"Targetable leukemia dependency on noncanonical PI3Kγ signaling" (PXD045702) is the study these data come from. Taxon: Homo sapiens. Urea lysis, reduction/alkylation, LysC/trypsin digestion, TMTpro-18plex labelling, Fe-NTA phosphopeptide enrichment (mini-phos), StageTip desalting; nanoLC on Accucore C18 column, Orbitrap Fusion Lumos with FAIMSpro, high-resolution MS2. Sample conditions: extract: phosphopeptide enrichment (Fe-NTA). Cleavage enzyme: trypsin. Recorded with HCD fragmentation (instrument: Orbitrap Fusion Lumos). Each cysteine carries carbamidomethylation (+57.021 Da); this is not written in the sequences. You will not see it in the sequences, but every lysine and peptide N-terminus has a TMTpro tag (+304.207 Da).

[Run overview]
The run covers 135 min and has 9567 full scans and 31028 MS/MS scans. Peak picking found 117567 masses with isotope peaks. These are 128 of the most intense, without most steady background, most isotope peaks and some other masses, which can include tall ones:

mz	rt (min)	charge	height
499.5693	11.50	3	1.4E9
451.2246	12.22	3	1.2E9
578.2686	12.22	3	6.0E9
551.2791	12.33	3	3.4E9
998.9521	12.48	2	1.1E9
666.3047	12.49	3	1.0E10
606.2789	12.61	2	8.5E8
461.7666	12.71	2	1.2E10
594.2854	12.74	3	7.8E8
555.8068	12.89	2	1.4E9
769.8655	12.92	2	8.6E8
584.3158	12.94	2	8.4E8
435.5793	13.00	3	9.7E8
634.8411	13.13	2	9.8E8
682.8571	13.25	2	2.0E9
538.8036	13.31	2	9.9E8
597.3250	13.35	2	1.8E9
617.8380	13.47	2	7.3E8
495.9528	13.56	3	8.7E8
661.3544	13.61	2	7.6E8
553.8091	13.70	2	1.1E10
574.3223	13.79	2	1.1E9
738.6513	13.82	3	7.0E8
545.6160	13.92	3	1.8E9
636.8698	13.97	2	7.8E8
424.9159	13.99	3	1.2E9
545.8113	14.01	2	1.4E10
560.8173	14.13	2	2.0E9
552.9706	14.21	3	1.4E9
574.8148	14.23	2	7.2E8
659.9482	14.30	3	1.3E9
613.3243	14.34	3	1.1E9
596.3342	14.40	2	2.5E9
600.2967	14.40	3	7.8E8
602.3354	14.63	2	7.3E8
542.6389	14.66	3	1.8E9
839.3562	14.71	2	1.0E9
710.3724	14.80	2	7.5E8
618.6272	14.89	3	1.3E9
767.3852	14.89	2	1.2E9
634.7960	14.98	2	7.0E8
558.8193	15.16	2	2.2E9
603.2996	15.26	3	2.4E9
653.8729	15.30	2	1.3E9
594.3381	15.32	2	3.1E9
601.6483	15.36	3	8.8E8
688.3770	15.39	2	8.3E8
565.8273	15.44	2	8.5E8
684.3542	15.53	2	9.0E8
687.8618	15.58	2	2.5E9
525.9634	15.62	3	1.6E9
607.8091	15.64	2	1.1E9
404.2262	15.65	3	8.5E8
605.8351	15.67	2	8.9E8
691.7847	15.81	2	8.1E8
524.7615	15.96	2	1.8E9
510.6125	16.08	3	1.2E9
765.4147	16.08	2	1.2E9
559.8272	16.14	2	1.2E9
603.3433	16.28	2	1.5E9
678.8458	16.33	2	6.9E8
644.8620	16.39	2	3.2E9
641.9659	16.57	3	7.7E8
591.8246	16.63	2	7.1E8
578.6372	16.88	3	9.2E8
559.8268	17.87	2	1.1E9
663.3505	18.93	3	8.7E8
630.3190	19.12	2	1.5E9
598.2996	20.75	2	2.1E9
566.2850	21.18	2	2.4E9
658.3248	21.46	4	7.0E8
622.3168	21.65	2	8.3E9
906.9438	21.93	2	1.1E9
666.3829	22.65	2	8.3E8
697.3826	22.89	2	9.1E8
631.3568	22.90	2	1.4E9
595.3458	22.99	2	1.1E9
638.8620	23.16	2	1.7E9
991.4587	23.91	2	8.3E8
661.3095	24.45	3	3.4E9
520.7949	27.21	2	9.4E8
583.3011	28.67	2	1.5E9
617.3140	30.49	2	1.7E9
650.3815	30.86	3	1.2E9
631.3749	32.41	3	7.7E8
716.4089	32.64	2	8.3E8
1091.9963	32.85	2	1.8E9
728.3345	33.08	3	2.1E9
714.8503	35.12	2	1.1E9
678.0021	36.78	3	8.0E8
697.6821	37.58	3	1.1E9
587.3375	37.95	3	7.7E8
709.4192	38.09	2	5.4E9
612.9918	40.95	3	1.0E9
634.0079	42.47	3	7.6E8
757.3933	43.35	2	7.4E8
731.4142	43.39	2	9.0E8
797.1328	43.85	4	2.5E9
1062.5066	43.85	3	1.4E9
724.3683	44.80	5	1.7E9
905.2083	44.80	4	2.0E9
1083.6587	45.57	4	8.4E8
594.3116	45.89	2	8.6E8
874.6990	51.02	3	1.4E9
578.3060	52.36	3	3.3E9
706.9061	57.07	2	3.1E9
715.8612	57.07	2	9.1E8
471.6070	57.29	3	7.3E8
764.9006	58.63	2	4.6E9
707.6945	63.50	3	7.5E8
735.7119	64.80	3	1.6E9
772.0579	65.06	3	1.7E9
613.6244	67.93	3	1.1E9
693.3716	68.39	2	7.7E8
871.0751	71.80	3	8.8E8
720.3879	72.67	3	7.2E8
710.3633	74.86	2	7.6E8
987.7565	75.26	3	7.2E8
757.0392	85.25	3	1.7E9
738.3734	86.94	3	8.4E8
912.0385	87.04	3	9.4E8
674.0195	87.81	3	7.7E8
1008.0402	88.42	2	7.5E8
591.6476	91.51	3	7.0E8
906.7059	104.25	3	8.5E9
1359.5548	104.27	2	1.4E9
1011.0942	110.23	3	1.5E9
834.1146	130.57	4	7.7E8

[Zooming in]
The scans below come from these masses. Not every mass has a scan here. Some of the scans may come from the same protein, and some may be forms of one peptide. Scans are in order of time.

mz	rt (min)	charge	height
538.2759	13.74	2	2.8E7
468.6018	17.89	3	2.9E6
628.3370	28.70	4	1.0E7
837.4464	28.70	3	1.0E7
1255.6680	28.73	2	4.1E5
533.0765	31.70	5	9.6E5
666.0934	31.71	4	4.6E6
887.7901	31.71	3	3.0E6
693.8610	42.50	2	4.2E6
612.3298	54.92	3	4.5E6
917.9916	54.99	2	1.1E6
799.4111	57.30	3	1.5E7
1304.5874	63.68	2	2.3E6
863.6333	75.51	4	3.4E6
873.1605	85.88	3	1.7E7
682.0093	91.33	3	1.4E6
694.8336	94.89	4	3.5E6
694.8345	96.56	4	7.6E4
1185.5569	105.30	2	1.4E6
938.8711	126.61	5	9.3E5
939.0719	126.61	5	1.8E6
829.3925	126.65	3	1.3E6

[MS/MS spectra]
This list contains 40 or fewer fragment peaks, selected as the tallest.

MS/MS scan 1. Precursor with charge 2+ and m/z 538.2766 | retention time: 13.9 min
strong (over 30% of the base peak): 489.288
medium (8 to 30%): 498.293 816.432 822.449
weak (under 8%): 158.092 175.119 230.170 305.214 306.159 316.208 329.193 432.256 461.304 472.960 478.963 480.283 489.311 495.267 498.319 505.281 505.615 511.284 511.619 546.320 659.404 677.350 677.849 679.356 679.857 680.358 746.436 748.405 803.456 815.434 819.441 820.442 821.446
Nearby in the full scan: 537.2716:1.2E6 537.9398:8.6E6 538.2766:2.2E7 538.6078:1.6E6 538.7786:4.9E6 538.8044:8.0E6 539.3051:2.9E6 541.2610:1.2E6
Best hit: TAS(ph)LSGR
Posterior probability: 0.55
Other contenders: T(ph)ASLSGR, 0.40
Same sequence; the site is what is uncertain.
Annotation under the best match:
precursor-98^2: 489.288
y1: 175.119
b3-98: 546.320
y4: 432.256
b5-98: 746.436
y1-17: 158.092
b4-98: 659.404
b6-98: 803.456
intact tag: 305.214

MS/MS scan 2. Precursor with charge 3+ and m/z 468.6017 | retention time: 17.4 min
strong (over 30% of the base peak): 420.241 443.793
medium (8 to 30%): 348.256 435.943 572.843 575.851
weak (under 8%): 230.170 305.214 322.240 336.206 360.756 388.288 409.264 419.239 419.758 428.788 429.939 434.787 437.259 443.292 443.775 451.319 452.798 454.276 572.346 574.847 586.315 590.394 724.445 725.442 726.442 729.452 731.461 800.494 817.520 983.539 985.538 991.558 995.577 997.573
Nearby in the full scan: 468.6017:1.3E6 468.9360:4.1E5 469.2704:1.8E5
Best hit: unknown

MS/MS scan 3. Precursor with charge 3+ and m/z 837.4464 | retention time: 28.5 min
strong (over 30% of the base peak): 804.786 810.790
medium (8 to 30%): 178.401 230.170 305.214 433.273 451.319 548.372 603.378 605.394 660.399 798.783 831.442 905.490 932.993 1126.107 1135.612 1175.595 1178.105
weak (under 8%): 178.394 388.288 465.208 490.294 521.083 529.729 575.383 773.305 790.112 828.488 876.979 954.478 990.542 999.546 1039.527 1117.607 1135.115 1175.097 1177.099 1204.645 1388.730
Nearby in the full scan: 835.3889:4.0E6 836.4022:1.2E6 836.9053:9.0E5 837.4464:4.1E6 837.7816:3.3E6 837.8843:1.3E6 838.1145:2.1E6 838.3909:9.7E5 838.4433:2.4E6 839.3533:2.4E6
Best hit: QGLGPASTTSPSPGPRS(ph)PK
Posterior probability: 0.90
Annotation:
precursor-98^3: 804.786
b17-98^2: 932.993
y2: 548.372
precursor-18^3: 831.442
y1: 451.319
b1: 433.273
b3: 603.378
b4: 660.399
y16-98^2: 905.490
intact tag: 305.214
y18-98^2: 990.542
b10: 1204.645
b9: 1117.607
y16^2: 954.478
y15-98^2: 876.979
a3: 575.383
y18^2: 1039.527
b2: 490.294
b12: 1388.730
b8-17: 999.546
b6: 828.488

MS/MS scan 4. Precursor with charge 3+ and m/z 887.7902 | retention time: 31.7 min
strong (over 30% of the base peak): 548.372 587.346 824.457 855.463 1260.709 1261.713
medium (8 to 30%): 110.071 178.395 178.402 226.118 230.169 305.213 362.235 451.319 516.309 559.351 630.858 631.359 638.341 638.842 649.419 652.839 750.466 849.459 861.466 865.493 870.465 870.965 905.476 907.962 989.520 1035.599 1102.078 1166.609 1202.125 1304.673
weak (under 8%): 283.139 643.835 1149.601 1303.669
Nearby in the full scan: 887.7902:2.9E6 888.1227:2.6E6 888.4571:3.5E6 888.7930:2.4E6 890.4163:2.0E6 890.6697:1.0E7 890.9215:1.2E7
Best hit: GPGAPAS(ph)PSASHPQGLDTTPK
Posterior probability: 0.98
Annotation:
y2: 548.372
b4: 587.346
y9 13C: 1261.713
y9: 1260.709
b7-98: 824.457
b1: 362.235
y9^2 13C: 631.359
y4: 750.466
y14-18^2: 861.466
imm. H: 110.071
y9^2: 630.858
y1: 451.319
y5: 865.493
y7: 1035.599
a4: 559.351
b11-98: 1166.609
y3: 649.419
intact tag: 305.213
b12-98 13C: 1304.673
b3: 516.309
internal-PQ: 226.118
y14^2: 870.465
b12-98: 1303.669
internal-PQG: 283.139

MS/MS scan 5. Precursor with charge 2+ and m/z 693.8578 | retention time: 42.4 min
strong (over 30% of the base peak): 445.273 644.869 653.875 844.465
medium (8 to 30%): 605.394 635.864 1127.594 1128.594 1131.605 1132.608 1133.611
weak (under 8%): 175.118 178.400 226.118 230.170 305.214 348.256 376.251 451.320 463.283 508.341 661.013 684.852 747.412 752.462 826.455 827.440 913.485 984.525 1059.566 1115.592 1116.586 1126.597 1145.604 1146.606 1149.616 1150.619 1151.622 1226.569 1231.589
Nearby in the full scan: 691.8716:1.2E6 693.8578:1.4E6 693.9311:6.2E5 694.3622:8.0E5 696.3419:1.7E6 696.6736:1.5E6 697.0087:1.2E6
Best hit: AS(ph)PPLFQSR
Posterior probability: 0.99
Annotation:
y7: 844.465
precursor-98^2: 644.869
b2-98: 445.273
b1: 376.251
y7-18: 826.455
y7-17: 827.440
intact tag: 305.214
precursor-18^2: 684.852
y1: 175.118
y8-98: 913.485
a1: 348.256
b5-98: 752.462
y6: 747.412

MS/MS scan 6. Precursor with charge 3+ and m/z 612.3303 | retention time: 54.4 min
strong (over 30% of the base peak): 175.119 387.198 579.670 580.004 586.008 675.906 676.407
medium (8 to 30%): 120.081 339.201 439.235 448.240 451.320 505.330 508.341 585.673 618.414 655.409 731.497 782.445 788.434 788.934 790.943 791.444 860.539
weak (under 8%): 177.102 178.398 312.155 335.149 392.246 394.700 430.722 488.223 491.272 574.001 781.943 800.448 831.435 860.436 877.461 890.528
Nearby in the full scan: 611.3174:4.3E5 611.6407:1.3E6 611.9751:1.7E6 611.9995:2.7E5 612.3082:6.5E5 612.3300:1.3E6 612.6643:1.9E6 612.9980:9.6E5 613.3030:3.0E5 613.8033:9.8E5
Best hit: SLLLEPPRGT(ph)PDR
Posterior probability: 0.99
Annotation:
precursor-98^3 13C: 580.004
precursor-98^3: 579.670
y3: 387.198
b10-98^2 13C: 676.407
b10-98^2: 675.906
y1: 175.119
y8-98^2: 439.235
b5: 860.539
b3: 618.414
b4: 731.497
b2: 505.330
b12-98^2 13C: 782.445
y8^2: 488.223
y8-98: 877.461
b1: 392.246
b12-98^2: 781.943

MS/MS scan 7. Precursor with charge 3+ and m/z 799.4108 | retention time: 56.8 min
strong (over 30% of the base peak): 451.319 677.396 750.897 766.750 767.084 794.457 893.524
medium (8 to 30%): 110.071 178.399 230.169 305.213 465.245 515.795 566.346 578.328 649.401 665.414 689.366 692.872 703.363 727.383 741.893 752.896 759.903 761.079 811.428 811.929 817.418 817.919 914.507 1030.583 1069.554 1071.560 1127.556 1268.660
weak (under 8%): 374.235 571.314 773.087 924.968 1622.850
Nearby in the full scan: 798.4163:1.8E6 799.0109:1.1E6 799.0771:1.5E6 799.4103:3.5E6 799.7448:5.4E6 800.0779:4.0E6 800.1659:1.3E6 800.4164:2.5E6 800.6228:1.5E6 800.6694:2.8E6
Best hit: CLVPAS(ph)PEQHVEVDK
Posterior probability: 0.99
Annotation:
precursor-98^3 13C: 767.084
b3: 677.396
y4: 794.457
precursor-98^3: 766.750
y5: 893.524
y1: 451.319
b2: 578.328
y2: 566.346
y3: 665.414
b10-98^2: 703.363
y12-98^2 13C: 811.929
b6-98: 914.507
imm. H: 110.071
b9-98: 1268.660
b1: 465.245
y12-98^2: 811.428
b12-98^2 13C: 817.919
y6^2: 515.795
y6: 1030.583
y10-98^2: 727.383
b12-98^2: 817.418
y9^2: 692.872
b11-98^2: 752.896
a3: 649.401
intact tag: 305.213
y7-17^2: 571.314

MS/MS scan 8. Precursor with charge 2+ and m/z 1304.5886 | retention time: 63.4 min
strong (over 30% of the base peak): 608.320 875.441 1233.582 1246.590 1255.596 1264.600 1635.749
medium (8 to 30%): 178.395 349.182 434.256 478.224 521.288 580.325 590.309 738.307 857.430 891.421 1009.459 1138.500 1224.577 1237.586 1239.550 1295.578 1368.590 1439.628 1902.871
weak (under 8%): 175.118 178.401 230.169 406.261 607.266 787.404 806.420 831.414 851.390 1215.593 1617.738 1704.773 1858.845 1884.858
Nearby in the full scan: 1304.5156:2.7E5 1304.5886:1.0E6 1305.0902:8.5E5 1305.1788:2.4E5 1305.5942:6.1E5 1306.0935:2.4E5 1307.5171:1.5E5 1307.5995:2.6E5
Best hit: ESSPTS(ph)PVAETEGTIMEESSR
Posterior probability: 0.99
Annotation:
precursor-98^2: 1255.596
y15: 1635.749
b6-98: 875.441
b3: 608.320
y9: 1009.459
y13: 1439.628
b1: 434.256
y11: 1239.550
y12: 1368.590
b2: 521.288
y6: 738.307
precursor-18^2: 1295.578
y3: 349.182
b3-18: 590.309
y18-98: 1902.871
y10: 1138.500
y4: 478.224
a3: 580.325
y16-98: 1704.773
y15-18: 1617.738
b5: 806.420
a1: 406.261
y1: 175.118
y5: 607.266
y7: 851.390

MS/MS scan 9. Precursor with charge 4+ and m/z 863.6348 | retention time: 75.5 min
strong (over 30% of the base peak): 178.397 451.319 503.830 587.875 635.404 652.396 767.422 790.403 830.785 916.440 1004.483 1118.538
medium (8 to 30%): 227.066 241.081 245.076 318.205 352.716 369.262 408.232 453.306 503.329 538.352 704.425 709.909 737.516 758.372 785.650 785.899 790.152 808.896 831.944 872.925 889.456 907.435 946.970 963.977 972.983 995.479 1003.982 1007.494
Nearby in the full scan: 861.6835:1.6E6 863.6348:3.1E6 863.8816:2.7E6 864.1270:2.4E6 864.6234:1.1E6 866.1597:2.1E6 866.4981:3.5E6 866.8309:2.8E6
Best hit: unidentified

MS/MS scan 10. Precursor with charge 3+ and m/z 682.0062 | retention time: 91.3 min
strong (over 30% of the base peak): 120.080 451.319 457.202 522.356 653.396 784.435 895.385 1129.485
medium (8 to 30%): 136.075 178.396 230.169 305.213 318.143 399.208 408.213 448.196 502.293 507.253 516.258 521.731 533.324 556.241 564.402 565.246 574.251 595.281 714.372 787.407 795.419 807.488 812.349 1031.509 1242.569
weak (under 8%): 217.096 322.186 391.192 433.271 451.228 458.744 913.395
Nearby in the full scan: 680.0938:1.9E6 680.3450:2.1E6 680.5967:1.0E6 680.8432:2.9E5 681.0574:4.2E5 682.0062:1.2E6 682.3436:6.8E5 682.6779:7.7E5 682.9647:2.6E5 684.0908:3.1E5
Best hit: QS(ph)PDTFSLMMAK
Posterior probability: 0.99
Annotation:
y2: 522.356
y1: 451.319
b7-18: 1129.485
y3: 653.396
b5-18: 895.385
imm. F: 120.080
y4: 784.435
b2-98: 502.293
b4: 812.349
b8-18: 1242.569
intact tag: 305.213
b4-98: 714.372
b5: 913.395
b1: 433.271

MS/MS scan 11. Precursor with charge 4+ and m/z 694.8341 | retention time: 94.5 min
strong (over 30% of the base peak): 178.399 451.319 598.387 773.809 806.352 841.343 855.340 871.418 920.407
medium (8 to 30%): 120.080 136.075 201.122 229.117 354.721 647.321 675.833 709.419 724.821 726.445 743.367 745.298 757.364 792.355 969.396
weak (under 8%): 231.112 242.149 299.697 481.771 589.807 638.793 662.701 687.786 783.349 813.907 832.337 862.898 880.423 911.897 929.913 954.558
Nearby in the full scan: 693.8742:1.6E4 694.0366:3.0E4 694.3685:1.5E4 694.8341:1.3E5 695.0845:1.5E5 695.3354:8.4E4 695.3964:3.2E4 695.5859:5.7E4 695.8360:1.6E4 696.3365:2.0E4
Best hit: YSRLS(ph)S(ph)TDDGYIDLQFK
Posterior probability: 0.15
Other contenders: YS(ph)RLS(ph)STDDGYIDLQFK, 0.15; YS(ph)RLSS(ph)TDDGYIDLQFK, 0.15; Y(ph)SRLSS(ph)TDDGYIDLQFK, 0.10
Same sequence; the site is what is uncertain.
Annotation under the best match:
y2: 598.387
y1: 451.319
b13-98^2: 920.407
b10^2: 773.809
b11^2: 855.340
b11-98^2: 806.352
b13^2: 969.396
y3: 726.445
imm. Y: 136.075
b10-98^2: 724.821
y3-17: 709.419
internal-ID-28: 201.122
internal-ID: 229.117
imm. F: 120.080
b9^2: 745.298
b12-98^2: 862.898
b8-98^2: 638.793
internal-LQ: 242.149
b8^2: 687.786
y2^2: 299.697
y5: 954.558

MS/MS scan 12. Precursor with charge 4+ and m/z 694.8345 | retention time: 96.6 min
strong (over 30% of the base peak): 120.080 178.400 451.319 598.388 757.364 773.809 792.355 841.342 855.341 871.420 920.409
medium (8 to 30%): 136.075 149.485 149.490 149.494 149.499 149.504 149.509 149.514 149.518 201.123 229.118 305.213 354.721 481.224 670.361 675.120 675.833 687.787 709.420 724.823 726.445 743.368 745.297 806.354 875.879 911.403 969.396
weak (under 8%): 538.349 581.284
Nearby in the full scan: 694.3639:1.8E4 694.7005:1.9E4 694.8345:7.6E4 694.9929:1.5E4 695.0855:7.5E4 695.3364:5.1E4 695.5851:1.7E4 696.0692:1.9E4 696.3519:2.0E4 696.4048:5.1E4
Best hit: YSRLS(ph)S(ph)TDDGYIDLQFK
Posterior probability: 0.20
Other contenders: YS(ph)RLS(ph)STDDGYIDLQFK, 0.20; YS(ph)RLSS(ph)TDDGYIDLQFK, 0.15; YSRLS(ph)ST(ph)DDGYIDLQFK, 0.05
Same sequence; the site is what is uncertain.
Annotation under the best match:
y2: 598.388
y1: 451.319
b13-98^2: 920.409
b11^2: 855.341
imm. F: 120.080
b10^2: 773.809
b13^2: 969.396
y3: 726.445
internal-ID-28: 201.123
imm. Y: 136.075
b10-98^2: 724.823
y3-17: 709.420
internal-ID: 229.118
b11-98^2: 806.354
b9^2: 745.297
intact tag: 305.213
b8^2: 687.787
b7-98^2: 581.284

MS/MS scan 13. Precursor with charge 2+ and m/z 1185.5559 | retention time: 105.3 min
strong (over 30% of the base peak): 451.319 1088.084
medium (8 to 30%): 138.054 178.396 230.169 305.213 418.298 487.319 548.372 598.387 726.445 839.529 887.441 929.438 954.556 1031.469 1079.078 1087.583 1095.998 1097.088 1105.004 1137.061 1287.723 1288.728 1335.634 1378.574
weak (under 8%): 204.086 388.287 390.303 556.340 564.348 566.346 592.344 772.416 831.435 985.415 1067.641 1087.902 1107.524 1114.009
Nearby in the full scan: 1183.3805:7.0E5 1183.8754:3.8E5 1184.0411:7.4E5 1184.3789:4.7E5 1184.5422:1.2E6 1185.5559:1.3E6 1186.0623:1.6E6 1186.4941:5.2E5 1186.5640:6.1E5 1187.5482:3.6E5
Best hit: LS(ph)S(ph)TDDGYIDLQFK
Posterior probability: 0.50
Other contenders: LS(ph)ST(ph)DDGYIDLQFK, 0.30; LSS(ph)T(ph)DDGYIDLQFK, 0.10
Same sequence; the site is what is uncertain.
Annotation under the best match:
y1: 451.319
y2: 598.387
y4: 839.529
intact tag: 305.213
b1: 418.298
y5: 954.556
y8 13C: 1288.728
y3: 726.445
y8: 1287.723
b2-98: 487.319
a1: 390.303
b6-98: 985.415
y6: 1067.641

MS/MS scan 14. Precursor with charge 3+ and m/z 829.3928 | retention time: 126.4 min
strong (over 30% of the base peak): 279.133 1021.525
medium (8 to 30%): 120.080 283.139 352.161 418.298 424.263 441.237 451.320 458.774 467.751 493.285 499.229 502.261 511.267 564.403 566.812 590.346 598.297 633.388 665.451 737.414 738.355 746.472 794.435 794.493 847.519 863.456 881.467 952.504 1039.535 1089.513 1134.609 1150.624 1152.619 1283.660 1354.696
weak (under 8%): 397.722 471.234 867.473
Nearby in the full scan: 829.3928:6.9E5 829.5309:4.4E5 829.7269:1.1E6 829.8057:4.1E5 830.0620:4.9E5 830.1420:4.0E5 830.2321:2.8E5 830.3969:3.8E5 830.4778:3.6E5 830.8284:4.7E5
Best hit: LGDFGSASIMAPANSFVGT(ph)PY
Posterior probability: 0.55
Other contenders: LGDFGSASIMAPANS(ph)FVGTPY, 0.45
Same sequence; the site is what is uncertain.
Annotation under the best match:
y2: 279.133
b8-18: 1021.525
b3: 590.346
b8: 1039.535
b10: 1283.660
b11: 1354.696
b5: 794.435
b9: 1152.619
internal-PAN: 283.139
b6: 881.467
b4: 737.414
b6-18: 863.456
b9-18: 1134.609
b1: 418.298
b7: 952.504
imm. F: 120.080

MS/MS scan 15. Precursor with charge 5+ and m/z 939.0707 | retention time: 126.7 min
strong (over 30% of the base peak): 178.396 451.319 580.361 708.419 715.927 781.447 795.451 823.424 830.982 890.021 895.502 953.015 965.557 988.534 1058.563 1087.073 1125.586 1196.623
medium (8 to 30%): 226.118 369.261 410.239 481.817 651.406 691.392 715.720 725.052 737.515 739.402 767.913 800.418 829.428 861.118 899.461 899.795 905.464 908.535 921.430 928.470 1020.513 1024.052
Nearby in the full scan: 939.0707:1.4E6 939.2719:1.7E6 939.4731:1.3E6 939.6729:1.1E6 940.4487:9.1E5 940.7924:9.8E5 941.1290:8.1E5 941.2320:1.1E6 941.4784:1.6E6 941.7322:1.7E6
Best hit: KPQPELEMVEDAAS(ph)GPESLDCLAGPALACGLSQEK via the M+1 peak
Posterior probability: 0.85
Other contenders: KPQPELEMVEDAASGPES(ph)LDCLAGPALACGLSQEK via the M+1 peak, 0.15
Same sequence; the site is what is uncertain.
Annotation under the best match:
y4: 795.451
y1: 451.319
b12^2: 988.534
y2: 580.361
b11^2: 953.015
b7^2: 715.927
b8^2: 781.447
b9^2: 830.982
y7: 1125.586
y8: 1196.623
y3: 708.419
b15-98^2: 1087.073
b10^2: 895.502
y6: 965.557
b14-98^2: 1058.563
b1: 737.515
b13^2: 1024.052
y11^2: 739.402
y12^2: 767.913
b3^2: 481.817
internal-PQ: 226.118
b6^2: 651.406
b1^2: 369.261
y3-17: 691.392
y5: 908.535

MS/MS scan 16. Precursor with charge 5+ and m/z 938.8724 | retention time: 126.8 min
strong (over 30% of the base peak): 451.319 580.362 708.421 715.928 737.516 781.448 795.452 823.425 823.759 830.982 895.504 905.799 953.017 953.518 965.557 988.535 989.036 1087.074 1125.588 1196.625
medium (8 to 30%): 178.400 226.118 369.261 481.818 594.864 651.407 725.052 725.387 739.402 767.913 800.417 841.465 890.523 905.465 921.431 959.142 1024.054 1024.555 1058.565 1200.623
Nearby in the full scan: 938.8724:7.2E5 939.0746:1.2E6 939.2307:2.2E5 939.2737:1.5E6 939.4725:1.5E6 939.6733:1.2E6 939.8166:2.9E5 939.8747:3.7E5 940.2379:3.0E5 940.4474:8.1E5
Best hit: KPQPELEMVEDAAS(ph)GPESLDCLAGPALACGLSQEK
Posterior probability: 0.80
Other contenders: KPQPELEMVEDAASGPES(ph)LDCLAGPALACGLSQEK, 0.15
Same sequence; the site is what is uncertain.
Annotation under the best match:
y4: 795.452
y1: 451.319
b12^2 13C: 989.036
y2: 580.362
b11^2 13C: 953.518
b12^2: 988.535
b11^2: 953.017
b7^2: 715.928
b8^2: 781.448
y7: 1125.588
b9^2: 830.982
y8: 1196.625
y6: 965.557
y3: 708.421
b10^2: 895.504
b15-98^2: 1087.074
b1: 737.516
b13^2 13C: 1024.555
y12^2: 767.913
b5^2: 594.864
b14-98^2: 1058.565
b3^2: 481.818
b6^2: 651.407
b13^2: 1024.054
internal-PQ: 226.118
y5-18: 890.523
y11^2: 739.402
b1^2: 369.261

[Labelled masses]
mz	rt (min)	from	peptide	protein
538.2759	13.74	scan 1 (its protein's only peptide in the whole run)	TAS(ph)LSGR (site uncertain)	ECHDC1 (rests on one peptide)
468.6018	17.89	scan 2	unassigned	-
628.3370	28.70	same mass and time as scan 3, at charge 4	QGLGPASTTSPSPGPRS(ph)PK	ARHGAP4
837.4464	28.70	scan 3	QGLGPASTTSPSPGPRS(ph)PK	ARHGAP4
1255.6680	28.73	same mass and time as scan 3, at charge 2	QGLGPASTTSPSPGPRS(ph)PK	ARHGAP4
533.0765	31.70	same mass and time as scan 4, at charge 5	GPGAPAS(ph)PSASHPQGLDTTPK	ARHGAP4
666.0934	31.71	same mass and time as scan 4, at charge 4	GPGAPAS(ph)PSASHPQGLDTTPK	ARHGAP4
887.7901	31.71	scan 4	GPGAPAS(ph)PSASHPQGLDTTPK	ARHGAP4
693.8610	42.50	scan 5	AS(ph)PPLFQSR	PER2
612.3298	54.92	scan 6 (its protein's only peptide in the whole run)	SLLLEPPRGT(ph)PDR	KLHL22 (rests on one peptide)
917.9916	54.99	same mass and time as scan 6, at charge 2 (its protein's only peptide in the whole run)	SLLLEPPRGT(ph)PDR	KLHL22 (rests on one peptide)
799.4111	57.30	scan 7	CLVPAS(ph)PEQHVEVDK	ARHGAP4
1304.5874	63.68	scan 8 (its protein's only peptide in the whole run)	ESSPTS(ph)PVAETEGTIMEESSR	UBR2 (rests on one peptide)
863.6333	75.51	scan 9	unassigned	-
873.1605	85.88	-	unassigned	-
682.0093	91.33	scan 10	QS(ph)PDTFSLMMAK	PER2
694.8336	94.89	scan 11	YSRLS(ph)S(ph)TDDGYIDLQFK (only a guess)	TMEM230, if the peptide is right
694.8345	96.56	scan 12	YSRLS(ph)S(ph)TDDGYIDLQFK (only a guess)	TMEM230, if the peptide is right
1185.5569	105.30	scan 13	LS(ph)S(ph)TDDGYIDLQFK (site uncertain)	TMEM230
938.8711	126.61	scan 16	KPQPELEMVEDAAS(ph)GPESLDCLAGPALACGLSQEK (site uncertain)	PER2
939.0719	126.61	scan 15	KPQPELEMVEDAAS(ph)GPESLDCLAGPALACGLSQEK via the M+1 peak (site uncertain)	PER2
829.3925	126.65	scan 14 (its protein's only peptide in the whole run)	LGDFGSASIMAPANSFVGT(ph)PY (site uncertain)	TAOK2 (or a close relative) (rests on one peptide)

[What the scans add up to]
- Scans 3, 4 and 7: 3 peptides of Rho GTPase-activating protein 4 (ARHGAP4, P98171). These scans cover residues 855-869, 890-908 and 924-944 of its 946 residues.
- Scans 5, 10, 15 and 16: 3 peptides of Period circadian protein homolog 2 (PER2, O15055). These scans cover residues 76-87, 683-717 and 976-984 of its 1255 residues.